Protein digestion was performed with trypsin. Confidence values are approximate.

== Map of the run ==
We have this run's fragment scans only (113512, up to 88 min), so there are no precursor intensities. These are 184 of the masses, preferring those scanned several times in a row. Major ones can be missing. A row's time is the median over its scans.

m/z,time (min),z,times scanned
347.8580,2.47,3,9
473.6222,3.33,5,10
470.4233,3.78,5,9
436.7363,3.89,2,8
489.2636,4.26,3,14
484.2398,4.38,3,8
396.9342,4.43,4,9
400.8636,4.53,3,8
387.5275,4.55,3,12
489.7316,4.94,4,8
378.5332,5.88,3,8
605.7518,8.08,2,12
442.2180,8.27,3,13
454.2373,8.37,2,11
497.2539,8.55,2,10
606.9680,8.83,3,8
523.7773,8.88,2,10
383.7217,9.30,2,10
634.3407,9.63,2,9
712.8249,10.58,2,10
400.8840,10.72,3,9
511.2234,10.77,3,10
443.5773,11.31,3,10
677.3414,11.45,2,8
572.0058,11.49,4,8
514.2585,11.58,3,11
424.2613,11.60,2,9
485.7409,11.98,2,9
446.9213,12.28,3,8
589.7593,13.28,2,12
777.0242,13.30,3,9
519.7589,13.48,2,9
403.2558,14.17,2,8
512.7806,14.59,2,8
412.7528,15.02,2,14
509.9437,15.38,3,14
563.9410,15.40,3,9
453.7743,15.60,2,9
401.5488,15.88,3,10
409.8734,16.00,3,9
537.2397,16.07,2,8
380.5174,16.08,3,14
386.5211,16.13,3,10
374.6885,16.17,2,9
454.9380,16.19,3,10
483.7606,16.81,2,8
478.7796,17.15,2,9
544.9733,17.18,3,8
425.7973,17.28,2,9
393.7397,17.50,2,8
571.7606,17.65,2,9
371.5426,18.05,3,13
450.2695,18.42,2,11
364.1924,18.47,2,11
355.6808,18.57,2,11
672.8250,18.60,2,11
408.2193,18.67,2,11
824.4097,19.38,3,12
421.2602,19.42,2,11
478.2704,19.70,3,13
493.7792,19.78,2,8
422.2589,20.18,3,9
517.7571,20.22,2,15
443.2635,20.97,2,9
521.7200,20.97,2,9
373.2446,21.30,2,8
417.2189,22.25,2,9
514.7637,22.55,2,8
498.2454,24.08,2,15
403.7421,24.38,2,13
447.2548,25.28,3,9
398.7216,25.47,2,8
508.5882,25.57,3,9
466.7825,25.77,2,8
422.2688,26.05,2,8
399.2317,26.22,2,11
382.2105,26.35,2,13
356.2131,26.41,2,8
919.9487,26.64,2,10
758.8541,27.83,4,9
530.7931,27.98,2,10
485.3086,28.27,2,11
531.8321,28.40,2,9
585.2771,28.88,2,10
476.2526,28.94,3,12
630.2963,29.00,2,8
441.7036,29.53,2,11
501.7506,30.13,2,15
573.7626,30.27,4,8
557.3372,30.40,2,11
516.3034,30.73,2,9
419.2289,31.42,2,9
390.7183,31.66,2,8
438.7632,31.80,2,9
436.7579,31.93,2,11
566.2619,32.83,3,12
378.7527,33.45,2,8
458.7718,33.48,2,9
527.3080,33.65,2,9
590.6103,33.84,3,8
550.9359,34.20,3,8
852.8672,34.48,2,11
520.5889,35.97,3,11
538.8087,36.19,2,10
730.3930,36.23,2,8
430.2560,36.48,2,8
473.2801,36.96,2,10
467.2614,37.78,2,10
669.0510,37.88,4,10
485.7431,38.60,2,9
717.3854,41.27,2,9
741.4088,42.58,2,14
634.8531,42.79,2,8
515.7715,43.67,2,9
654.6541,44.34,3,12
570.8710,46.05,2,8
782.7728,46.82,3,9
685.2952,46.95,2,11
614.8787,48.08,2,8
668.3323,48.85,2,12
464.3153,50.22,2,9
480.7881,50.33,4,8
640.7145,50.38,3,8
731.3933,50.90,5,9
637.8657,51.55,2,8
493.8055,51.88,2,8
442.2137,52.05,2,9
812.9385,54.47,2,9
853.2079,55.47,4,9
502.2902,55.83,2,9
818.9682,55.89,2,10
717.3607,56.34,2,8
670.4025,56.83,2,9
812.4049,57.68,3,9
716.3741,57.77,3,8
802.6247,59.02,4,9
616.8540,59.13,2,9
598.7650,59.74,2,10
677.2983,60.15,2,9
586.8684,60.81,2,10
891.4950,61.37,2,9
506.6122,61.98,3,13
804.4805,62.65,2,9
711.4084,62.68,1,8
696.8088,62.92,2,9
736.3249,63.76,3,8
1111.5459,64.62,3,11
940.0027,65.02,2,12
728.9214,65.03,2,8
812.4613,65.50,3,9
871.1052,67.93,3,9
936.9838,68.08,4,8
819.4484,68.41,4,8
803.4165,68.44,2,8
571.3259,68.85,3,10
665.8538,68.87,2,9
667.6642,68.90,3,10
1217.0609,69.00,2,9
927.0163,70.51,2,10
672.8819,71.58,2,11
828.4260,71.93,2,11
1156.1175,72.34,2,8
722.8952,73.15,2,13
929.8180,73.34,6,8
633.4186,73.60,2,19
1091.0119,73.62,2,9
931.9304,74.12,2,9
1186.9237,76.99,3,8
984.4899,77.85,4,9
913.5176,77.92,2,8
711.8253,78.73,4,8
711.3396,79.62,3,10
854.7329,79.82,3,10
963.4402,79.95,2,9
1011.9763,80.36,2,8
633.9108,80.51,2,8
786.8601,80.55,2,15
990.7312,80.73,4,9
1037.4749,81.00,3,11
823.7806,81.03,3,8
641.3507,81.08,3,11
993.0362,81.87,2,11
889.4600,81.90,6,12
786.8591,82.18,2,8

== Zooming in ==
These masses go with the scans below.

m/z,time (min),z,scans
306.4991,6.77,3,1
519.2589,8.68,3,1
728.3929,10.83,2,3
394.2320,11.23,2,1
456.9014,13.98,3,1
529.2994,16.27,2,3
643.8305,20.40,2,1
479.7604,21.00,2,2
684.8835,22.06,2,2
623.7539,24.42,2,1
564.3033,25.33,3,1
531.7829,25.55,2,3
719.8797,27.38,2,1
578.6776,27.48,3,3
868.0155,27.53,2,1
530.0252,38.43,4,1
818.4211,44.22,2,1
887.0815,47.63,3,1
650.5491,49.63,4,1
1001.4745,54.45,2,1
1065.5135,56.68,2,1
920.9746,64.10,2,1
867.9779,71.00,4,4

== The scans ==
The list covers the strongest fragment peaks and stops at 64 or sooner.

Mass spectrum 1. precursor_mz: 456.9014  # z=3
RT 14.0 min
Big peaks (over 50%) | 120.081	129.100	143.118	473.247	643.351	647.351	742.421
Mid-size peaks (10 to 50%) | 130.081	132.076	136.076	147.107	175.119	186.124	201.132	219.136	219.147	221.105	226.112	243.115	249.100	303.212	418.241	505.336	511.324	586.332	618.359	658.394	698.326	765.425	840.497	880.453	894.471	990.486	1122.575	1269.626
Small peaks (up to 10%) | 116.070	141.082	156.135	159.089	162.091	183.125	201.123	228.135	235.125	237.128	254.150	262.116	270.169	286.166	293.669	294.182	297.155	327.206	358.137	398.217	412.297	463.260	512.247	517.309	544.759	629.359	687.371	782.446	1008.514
Annotation:
mz,ion
175.119,y1+
303.212,y2+
418.241,y3+
517.309,y4+
618.359,y5+
765.425,y6+
880.453,y7+
1008.514,y8+
1269.626,y10+
990.486,y8-H2O+
219.147,a2+
358.137,internal NQD
120.081,imm F
Matches:
- VFNQDFTVDKR	secure, 99%

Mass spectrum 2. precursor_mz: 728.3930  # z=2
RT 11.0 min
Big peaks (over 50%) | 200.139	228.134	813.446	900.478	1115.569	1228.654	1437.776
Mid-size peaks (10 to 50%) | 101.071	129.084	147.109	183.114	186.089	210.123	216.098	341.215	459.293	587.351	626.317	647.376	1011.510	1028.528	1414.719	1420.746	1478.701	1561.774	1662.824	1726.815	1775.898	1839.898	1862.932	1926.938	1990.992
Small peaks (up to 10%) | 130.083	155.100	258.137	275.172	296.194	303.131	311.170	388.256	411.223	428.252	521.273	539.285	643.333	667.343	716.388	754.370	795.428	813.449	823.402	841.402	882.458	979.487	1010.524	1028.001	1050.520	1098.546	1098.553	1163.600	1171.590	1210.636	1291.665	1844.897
Annotation:
mz,ion
275.172,y2+
388.256,y3+
459.293,y4+
587.351,y6+
716.388,y7+
813.446,y8+
900.478,y9+
1028.528,y10+
1115.569,y11+
1228.654,y12+
228.134,b2+
341.215,b3+
428.252,b4+
795.428,y8-H2O+
1010.524,y10-H2O+
1011.510,y10-NH3+
1098.546,y11-NH3+
1210.636,y12-H2O+
210.123,b2-H2O+
411.223,b4-NH3+
539.285,b5-NH3+
626.317,b6-NH3+
979.487,b10-H2O+
1050.520,b11-H2O+
1163.600,b12-H2O+
1291.665,b13-H2O+
101.071,a1+
200.139,a2+
216.098,internal SQ
303.131,internal SQS
Matches:
- QVISQSPEGAALQK	secure, 99%

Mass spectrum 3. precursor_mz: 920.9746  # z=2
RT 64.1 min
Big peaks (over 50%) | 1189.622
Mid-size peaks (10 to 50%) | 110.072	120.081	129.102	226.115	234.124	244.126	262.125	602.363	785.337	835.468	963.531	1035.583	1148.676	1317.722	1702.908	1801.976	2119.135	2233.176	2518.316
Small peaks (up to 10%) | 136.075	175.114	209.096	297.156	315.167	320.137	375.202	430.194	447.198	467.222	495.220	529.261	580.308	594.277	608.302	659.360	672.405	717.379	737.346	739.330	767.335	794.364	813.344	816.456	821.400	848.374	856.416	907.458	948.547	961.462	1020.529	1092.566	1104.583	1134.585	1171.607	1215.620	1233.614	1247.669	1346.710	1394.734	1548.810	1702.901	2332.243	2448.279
Annotation:
mz,ion
447.198,y3+
594.277,y4+
821.400,y6+
1104.583,y9+
1233.614,y10+
1346.710,y11+
495.220,b4+
608.302,b5+
737.346,b6+
794.364,b7+
907.458,b8+
1020.529,b9+
1134.585,b10+
1247.669,b11+
1394.734,b12+
1215.620,y10-H2O+
467.222,a4+
580.308,a5+
375.202,internal NIF
110.072,imm H
120.081,imm F
136.075,imm Y
Matches:
- LEDHLEGIINIFHQY	probable, 90%

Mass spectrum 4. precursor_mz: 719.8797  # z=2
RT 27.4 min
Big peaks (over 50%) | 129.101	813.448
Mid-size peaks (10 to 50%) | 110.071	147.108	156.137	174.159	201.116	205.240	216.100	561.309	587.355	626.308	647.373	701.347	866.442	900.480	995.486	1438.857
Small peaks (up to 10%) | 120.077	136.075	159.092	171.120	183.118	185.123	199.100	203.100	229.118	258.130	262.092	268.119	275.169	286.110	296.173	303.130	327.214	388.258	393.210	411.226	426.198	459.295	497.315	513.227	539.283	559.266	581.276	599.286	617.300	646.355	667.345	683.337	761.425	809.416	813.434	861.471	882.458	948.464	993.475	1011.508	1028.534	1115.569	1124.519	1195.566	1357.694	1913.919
Against scan 2, this peptide measures about 17.03 Da lighter. The peaks in common include that scan's y2+, y3+, y4+, y6+, y8+, y9+, y10+ and y11+. Moved by the same mass: scan 2's b4+ to 411.226.
Annotation:
mz,ion
275.169,y2+
388.258,y3+
459.295,y4+
587.355,y6+
813.448,y8+
900.480,y9+
1028.534,y10+
1115.569,y11+
411.226,b4+
539.283,b5+
626.308,b6+
129.101,y1-H2O+
882.458,y9-H2O+
1011.508,y10-NH3+
393.210,b4-H2O+
303.130,internal SQS
426.198,internal PEGAA
Matches:
- (pyro)-QVISQSPEGAALQK	secure, 99%

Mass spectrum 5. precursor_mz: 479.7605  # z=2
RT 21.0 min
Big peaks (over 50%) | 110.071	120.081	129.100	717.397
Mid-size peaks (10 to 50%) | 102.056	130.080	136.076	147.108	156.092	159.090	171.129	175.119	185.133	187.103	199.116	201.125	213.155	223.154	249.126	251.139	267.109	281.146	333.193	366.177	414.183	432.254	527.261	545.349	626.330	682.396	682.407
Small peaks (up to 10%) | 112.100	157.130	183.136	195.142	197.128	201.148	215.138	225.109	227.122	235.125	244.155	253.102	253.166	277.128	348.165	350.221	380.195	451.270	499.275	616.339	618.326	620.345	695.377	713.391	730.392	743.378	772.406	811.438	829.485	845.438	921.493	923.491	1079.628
Annotation:
mz,ion
333.193,y2+
432.254,y3+
545.349,y4+
682.407,y5+
811.438,y6+
414.183,b3+
527.261,b4+
626.330,b5+
249.126,a2+
350.221,internal HIV
380.195,internal EHI
102.056,imm E
110.071,imm H
120.081,imm F
159.090,imm W
Matches:
- FEHIVWK	favoured, 75%

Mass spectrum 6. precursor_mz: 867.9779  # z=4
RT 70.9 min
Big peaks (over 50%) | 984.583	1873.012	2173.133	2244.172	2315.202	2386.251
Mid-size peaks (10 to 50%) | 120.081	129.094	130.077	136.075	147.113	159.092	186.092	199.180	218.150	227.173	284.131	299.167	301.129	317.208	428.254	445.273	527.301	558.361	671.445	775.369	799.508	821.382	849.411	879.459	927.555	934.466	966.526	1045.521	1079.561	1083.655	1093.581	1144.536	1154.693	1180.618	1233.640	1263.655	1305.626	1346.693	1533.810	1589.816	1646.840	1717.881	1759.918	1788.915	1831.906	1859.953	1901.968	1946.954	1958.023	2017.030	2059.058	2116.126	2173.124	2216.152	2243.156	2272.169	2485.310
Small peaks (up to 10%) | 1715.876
Annotation:
mz,ion
147.113,y1+
218.150,y2+
445.273,y4+
558.361,y5+
671.445,y6+
799.508,y7+
927.555,y8+
984.583,y9+
1083.655,y10+
1154.693,y11+
227.173,b2+
527.301,b4+
1646.840,b14+
1759.918,b15+
1873.012,b16+
2116.126,b18+
2173.133,b19+
2244.172,b20+
2315.202,b21+
2386.251,b22+
2485.310,b23+
428.254,y4-NH3+
199.180,a2+
301.129,internal WN
159.092,imm W
Matches:
- LLWNPPTPQHDHPILIWGGAAAVGQQLIQVAK	secure, 99%

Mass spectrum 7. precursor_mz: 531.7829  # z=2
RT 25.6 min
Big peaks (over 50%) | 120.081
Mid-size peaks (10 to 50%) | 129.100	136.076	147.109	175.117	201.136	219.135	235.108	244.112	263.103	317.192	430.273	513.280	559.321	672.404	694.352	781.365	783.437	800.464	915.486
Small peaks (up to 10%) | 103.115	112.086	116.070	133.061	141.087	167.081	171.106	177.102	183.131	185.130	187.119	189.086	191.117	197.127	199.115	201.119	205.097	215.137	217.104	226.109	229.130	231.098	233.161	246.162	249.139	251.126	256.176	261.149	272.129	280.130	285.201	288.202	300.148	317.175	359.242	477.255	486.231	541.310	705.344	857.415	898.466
Annotation:
mz,ion
175.117,y1+
317.192,y3+
430.273,y4+
559.321,y5+
672.404,y6+
800.464,y7+
915.486,y8+
263.103,b2+
229.130,y2-NH3+
541.310,y5-H2O+
783.437,y7-NH3+
898.466,y8-NH3+
486.231,b4-H2O+
235.108,a2+
112.086,imm R-NH3
120.081,imm F
Matches:
- FDQLELAAR	secure, 99%

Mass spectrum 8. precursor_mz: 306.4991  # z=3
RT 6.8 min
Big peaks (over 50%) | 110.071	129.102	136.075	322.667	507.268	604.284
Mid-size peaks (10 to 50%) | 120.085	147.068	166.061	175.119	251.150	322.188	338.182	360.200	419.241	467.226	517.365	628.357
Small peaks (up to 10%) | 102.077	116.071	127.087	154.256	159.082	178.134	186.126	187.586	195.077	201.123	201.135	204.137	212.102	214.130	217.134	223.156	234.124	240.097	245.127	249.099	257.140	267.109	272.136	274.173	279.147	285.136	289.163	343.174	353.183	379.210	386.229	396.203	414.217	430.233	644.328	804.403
Annotation:
mz,ion
175.119,y1+
338.182,y2+
467.226,y3+
604.284,y4+
804.403,y6+
201.123,b2+
217.134,b4-H2O++
110.071,imm H
136.075,imm Y
Matches:
- LSIHEYR	secure, 99%

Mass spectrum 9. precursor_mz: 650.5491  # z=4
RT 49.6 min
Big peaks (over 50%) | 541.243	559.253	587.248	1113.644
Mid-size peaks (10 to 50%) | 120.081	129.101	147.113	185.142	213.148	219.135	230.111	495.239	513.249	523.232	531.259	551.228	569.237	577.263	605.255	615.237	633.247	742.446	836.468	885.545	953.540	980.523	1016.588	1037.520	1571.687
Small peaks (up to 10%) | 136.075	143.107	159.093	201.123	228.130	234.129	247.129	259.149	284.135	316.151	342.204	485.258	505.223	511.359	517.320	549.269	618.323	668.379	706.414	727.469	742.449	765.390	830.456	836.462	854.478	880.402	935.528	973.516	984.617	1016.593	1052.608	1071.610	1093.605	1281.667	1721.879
Annotation:
mz,ion
618.323,y5+
765.390,y6+
1571.687,y13+
880.402,b7+
505.223,b8-H2O++
120.081,imm F
136.075,imm Y
Matches:
- AVFHFYDFPENDDHVFEVTNR as its M+1 isotope	uncertain, 55%

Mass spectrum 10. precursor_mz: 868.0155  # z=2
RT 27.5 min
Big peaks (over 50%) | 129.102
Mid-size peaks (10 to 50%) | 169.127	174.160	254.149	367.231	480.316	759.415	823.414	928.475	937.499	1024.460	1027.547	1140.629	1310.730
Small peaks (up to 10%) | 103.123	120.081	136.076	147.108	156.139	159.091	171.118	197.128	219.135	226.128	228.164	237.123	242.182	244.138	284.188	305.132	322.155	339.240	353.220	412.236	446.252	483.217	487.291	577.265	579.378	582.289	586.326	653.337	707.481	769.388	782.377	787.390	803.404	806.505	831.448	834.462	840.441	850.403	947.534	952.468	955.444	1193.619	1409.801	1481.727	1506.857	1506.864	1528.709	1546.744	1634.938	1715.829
Annotation:
mz,ion
928.475,y9+
1027.547,y10+
1140.629,y11+
1310.730,y13+
1409.801,y14+
1506.857,y15+
1634.938,y16+
707.481,b7+
129.102,y1-H2O+
Matches:
- VKPVGIIVPNEAAVAEK as its M+1 isotope	probable, 85%

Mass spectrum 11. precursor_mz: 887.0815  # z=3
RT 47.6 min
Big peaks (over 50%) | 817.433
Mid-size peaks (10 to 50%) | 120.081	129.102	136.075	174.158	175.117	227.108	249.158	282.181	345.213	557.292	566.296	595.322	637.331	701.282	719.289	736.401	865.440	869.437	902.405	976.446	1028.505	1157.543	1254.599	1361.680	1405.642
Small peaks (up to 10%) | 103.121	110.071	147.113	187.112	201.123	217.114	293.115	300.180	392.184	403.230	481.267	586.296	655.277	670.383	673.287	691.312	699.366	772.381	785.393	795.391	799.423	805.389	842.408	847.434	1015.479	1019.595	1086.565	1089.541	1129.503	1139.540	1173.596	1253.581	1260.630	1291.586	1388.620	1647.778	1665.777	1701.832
Annotation:
mz,ion
175.117,y1+
403.230,y3+
566.296,y4+
637.331,y5+
736.401,y6+
865.440,y7+
1028.505,y8+
1157.543,y9+
1254.599,y10+
842.408,y14++
392.184,b3+
976.446,b8+
1089.541,b9+
1291.586,b11+
1405.642,b12+
847.434,y7-H2O+
1139.540,y9-H2O+
1665.777,y14-H2O+
795.391,b7-H2O+
1388.620,b12-NH3+
249.158,a2+
110.071,imm H
136.075,imm Y
Matches:
- LYDVNAHYLSDNPEYEVAYLDR	secure, 99%

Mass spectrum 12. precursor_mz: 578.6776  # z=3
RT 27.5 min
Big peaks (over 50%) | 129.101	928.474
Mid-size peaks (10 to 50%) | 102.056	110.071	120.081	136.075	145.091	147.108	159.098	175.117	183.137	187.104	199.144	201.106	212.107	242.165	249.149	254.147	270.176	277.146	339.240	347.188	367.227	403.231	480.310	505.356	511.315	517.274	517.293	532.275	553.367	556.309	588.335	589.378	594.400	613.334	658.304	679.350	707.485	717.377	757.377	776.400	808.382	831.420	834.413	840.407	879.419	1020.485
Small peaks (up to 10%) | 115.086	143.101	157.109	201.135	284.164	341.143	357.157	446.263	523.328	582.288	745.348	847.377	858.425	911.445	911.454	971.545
Annotation:
mz,ion
347.188,y3+
446.263,y4+
517.293,y5+
588.335,y6+
717.377,y7+
831.420,y8+
928.474,y9+
594.400,b6+
707.485,b7+
129.101,y1-H2O+
911.445,y9-NH3+
102.056,imm E
Matches:
- VKPVGIIVPNEAAVAEK	secure, 99%

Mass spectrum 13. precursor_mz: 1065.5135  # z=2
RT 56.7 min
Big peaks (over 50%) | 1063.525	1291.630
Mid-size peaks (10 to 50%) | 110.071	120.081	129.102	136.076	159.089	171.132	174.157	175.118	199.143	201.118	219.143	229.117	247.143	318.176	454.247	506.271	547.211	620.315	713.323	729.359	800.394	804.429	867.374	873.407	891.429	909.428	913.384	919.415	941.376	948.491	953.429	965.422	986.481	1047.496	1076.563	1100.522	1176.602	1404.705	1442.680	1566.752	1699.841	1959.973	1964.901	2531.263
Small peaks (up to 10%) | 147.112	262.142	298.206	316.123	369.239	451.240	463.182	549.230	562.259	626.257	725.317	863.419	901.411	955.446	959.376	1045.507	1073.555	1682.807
Annotation:
mz,ion
175.118,y1+
506.271,y4+
620.315,y5+
804.429,y7+
948.491,y9+
1063.525,y10+
1176.602,y11+
1291.630,y12+
1404.705,y13+
1682.807,y15+
247.143,b2+
318.176,b3+
562.259,b5+
725.317,b6+
953.429,b8+
1045.507,y10-H2O+
463.182,internal FAED
120.081,imm F
136.076,imm Y
Matches:
- VFAEDYLDIN(deam)GSAINPYAR as its M+1 isotope	probable, 90%

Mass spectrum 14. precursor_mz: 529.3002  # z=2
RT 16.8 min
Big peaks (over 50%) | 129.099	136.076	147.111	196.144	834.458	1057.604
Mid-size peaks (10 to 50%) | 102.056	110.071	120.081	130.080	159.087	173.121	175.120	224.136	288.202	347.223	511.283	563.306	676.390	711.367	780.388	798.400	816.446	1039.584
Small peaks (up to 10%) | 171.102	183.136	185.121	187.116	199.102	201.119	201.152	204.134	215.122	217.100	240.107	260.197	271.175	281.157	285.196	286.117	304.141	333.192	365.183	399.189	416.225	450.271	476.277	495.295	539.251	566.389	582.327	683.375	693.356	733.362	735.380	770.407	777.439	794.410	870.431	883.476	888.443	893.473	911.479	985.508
Annotation:
mz,ion
147.111,y1+
260.197,y2+
347.223,y3+
563.306,y5+
816.446,y7+
495.295,b4+
582.327,b5+
711.367,b6+
798.400,b7+
911.479,b8+
129.099,y1-H2O+
224.136,b2-H2O+
693.356,b6-H2O+
780.388,b7-H2O+
893.473,b8-H2O+
683.375,a6+
770.407,a7+
Matches:
- QLPRSESLK	secure, 99%

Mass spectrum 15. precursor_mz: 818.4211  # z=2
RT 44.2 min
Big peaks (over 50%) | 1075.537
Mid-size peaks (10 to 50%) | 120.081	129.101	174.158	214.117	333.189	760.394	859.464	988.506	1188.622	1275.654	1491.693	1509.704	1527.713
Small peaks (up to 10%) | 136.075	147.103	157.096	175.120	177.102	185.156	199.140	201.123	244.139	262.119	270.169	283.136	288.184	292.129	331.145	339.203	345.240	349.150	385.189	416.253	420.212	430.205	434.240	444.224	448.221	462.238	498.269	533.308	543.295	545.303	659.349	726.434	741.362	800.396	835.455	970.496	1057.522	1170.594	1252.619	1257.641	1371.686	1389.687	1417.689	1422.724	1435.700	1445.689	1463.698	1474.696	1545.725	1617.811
Annotation:
mz,ion
175.120,y1+
545.303,y4+
659.349,y5+
760.394,y6+
859.464,y7+
988.506,y8+
1075.537,y9+
1188.622,y10+
1275.654,y11+
1422.724,y12+
157.096,b2+
214.117,b3+
448.221,b5+
970.496,y8-H2O+
1057.522,y9-H2O+
1257.641,y11-H2O+
430.205,b5-H2O+
543.295,b6-H2O+
129.101,a2+
201.123,internal SL
262.119,internal GGF
292.129,internal GFS
349.150,internal GGFS
120.081,imm F
Matches:
- VGGFSLSEVTNEQIR	secure, 99%

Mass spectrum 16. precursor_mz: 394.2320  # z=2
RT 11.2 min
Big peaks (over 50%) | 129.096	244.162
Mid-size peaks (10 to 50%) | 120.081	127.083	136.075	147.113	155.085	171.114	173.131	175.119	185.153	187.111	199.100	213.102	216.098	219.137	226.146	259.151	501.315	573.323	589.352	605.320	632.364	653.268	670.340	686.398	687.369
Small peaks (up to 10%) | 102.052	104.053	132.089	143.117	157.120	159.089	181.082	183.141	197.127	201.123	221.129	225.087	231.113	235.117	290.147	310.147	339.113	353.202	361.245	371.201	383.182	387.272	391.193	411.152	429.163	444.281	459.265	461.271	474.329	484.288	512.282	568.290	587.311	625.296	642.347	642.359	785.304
Annotation:
mz,ion
147.113,y1+
361.245,y3+
474.329,y4+
589.352,y5+
171.114,a2+
Matches:
- TPDILTK	probable, 90%

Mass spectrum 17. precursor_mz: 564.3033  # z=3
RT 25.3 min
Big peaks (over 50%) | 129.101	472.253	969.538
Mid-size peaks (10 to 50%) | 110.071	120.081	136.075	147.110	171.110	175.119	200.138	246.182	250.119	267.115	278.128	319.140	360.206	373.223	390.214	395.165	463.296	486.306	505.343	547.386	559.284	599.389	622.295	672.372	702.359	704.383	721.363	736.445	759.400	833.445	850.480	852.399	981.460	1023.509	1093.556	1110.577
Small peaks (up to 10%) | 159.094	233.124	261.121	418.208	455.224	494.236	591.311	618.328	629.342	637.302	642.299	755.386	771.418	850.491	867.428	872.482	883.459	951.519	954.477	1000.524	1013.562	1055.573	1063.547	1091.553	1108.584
Annotation:
mz,ion
175.119,y1+
472.253,y4+
559.284,y5+
672.372,y6+
759.400,y7+
872.482,y8+
969.538,y9+
622.295,b5+
721.363,b6+
455.224,y4-NH3+
951.519,y9-H2O+
1000.524,b9-H2O+
200.138,a2+
395.165,internal QEH
494.236,internal QEHV
110.071,imm H
Matches:
- NIQEHVPLSLSPAER as its M+1 isotope	secure, 99%

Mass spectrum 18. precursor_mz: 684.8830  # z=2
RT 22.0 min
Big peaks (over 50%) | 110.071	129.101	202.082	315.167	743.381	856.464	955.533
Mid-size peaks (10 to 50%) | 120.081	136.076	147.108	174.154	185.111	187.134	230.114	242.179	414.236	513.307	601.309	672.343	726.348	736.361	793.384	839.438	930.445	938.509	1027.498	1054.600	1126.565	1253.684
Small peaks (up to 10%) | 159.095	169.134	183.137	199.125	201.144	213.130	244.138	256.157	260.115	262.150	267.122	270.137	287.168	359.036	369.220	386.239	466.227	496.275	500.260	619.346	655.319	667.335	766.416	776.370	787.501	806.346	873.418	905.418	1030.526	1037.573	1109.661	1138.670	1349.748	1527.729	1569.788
Annotation:
mz,ion
230.114,y2+
500.260,y4+
601.309,y5+
672.343,y6+
743.381,y7+
856.464,y8+
955.533,y9+
1054.600,y10+
202.082,b2+
315.167,b3+
414.236,b4+
513.307,b5+
655.319,y6-NH3+
726.348,y7-NH3+
839.438,y8-NH3+
938.509,y9-NH3+
1037.573,y10-NH3+
496.275,b5-NH3+
287.168,a3+
386.239,a4+
Matches:
- SNIVVIAATNRPN	secure, 99%

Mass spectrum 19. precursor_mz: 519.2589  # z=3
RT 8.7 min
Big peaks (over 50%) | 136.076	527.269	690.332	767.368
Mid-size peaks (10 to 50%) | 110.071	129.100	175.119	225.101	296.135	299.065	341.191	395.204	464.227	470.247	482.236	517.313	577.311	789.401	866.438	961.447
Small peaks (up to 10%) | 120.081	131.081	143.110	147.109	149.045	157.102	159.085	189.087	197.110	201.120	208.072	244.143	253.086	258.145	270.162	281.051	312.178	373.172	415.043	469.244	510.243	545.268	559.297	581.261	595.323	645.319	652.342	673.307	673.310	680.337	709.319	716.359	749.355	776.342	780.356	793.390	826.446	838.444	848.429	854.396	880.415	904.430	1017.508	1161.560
Annotation:
mz,ion
175.119,y1+
312.178,y2+
470.247,y4+
527.269,y5+
690.332,y6+
789.401,y7+
904.430,y8+
961.447,y9+
1161.560,y11+
225.101,b2+
296.135,b3+
395.204,b4+
482.236,b5+
595.323,b6+
652.342,b7+
767.368,b8+
866.438,b9+
510.243,y5-NH3+
673.307,y6-NH3+
464.227,b5-H2O+
577.311,b6-H2O+
749.355,b8-H2O+
848.429,b9-H2O+
838.444,a9+
258.145,internal AVS
373.172,internal SIGD
110.071,imm H
136.076,imm Y
Matches:
- SHAVSIGDVYGGTHR	secure, 99%

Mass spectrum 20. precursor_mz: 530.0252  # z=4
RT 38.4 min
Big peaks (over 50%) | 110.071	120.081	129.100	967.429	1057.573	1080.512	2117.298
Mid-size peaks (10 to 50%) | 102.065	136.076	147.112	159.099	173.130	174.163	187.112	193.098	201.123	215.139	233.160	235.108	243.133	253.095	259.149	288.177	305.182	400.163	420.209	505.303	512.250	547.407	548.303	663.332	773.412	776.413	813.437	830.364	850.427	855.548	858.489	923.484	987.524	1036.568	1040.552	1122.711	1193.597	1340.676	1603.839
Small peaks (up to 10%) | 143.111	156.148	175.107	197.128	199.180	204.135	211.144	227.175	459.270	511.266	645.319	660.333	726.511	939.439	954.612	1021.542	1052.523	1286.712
Annotation:
mz,ion
147.112,y1+
204.135,y2+
305.182,y3+
420.209,y4+
548.303,y5+
663.332,y6+
776.413,y7+
923.484,y8+
1036.568,y9+
1286.712,y11+
1603.839,y14+
253.095,b2+
400.163,b3+
830.364,b7+
967.429,b8+
1080.512,b9+
1193.597,b10+
1340.676,b11+
645.319,y6-H2O+
939.439,a8+
1052.523,a9+
197.128,internal IT-H2O
199.180,internal LL-CO
215.139,internal IT
227.175,internal LL
110.071,imm H
120.081,imm F
Matches:
- HDFITTDHLLFIDKDTGK as its M+1 isotope	secure, 99%

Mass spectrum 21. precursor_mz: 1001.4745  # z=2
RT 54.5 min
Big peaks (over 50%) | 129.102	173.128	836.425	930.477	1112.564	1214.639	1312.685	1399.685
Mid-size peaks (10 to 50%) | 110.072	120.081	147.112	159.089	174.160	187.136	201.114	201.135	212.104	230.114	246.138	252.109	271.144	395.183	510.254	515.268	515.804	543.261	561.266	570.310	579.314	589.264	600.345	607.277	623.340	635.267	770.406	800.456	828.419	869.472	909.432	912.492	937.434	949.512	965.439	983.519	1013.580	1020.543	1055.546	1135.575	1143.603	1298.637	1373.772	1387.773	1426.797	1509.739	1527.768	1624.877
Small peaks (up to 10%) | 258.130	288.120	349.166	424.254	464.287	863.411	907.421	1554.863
Annotation:
mz,ion
836.425,y7+
949.512,y8+
1020.543,y9+
1135.575,y10+
1298.637,y11+
1399.685,y12+
288.120,b3+
1509.739,y13-H2O+
120.081,imm F
159.089,imm W
Matches:
- AESWQTYDAISQDFIAR as its M+1 isotope	secure, 99%

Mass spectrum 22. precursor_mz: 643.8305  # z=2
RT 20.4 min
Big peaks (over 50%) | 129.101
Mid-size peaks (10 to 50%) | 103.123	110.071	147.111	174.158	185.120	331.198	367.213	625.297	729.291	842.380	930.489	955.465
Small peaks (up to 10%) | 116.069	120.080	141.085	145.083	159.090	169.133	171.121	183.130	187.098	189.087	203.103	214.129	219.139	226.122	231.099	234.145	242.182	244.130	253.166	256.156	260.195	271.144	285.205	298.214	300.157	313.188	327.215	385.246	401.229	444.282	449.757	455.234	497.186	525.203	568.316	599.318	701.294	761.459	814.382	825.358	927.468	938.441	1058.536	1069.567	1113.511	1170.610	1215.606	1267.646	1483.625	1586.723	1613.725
Annotation:
mz,ion
147.111,y1+
234.145,y2+
331.198,y3+
444.282,y4+
761.459,y7+
449.757,y8++
1069.567,y10+
1170.610,y11+
525.203,b5+
729.291,b7+
842.380,b8+
955.465,b9+
129.101,y1-H2O+
313.188,y3-H2O+
825.358,b8-NH3+
938.441,b9-NH3+
189.087,a2+
701.294,a7+
814.382,a8+
927.468,a9+
110.071,imm H
120.080,imm F
Matches:
- DTGNHGFLLPSK as its M+1 isotope	secure, 99%

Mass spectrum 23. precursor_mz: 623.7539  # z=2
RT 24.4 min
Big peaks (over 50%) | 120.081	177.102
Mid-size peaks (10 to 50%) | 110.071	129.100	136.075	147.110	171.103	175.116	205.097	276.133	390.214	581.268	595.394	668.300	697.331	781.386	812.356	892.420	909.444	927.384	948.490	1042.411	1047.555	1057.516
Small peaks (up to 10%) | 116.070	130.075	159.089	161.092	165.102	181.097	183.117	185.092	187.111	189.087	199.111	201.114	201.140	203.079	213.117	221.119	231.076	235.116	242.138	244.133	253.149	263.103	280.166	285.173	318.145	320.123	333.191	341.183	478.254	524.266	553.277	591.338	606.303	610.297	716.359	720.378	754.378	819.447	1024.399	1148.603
Annotation:
mz,ion
147.110,y1+
333.191,y2+
390.214,y3+
553.277,y4+
610.297,y5+
697.331,y6+
812.356,y7+
927.384,y8+
1042.411,y9+
205.097,b2+
320.123,b3+
1024.399,y9-H2O+
177.102,a2+
263.103,internal FD
120.081,imm F
136.075,imm Y
159.089,imm W
Matches:
- GFDDDSGYGWK	secure, 99%
Likely co-fragmented peptide: STFQLSGYADR, charge 2, m/z 622.80; its peaks: b2+ 189.087, y5+ 581.268, y6+ 668.300, y7+ 781.386, y8+ 909.444

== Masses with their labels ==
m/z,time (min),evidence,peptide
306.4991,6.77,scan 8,LSIHEYR
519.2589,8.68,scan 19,SHAVSIGDVYGGTHR
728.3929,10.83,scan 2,QVISQSPEGAALQK
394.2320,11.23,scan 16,TPDILTK
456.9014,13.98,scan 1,VFNQDFTVDKR
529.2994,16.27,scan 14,QLPRSESLK
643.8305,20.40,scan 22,DTGNHGFLLPSK as its M+1 isotope
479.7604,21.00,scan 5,FEHIVWK (uncertain)
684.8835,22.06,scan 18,SNIVVIAATNRPN
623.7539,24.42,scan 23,GFDDDSGYGWK
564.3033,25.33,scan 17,NIQEHVPLSLSPAER as its M+1 isotope
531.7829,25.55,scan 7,FDQLELAAR
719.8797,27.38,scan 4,(pyro)-QVISQSPEGAALQK
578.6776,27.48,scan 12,VKPVGIIVPNEAAVAEK
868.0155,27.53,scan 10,VKPVGIIVPNEAAVAEK as its M+1 isotope
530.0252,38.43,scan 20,HDFITTDHLLFIDKDTGK as its M+1 isotope
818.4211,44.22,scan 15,VGGFSLSEVTNEQIR
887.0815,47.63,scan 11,LYDVNAHYLSDNPEYEVAYLDR
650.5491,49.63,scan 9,AVFHFYDFPENDDHVFEVTNR as its M+1 isotope (uncertain)
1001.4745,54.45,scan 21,AESWQTYDAISQDFIAR as its M+1 isotope
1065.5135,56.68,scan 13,VFAEDYLDIN(deam)GSAINPYAR as its M+1 isotope
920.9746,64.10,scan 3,LEDHLEGIINIFHQY
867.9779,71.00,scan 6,LLWNPPTPQHDHPILIWGGAAAVGQQLIQVAK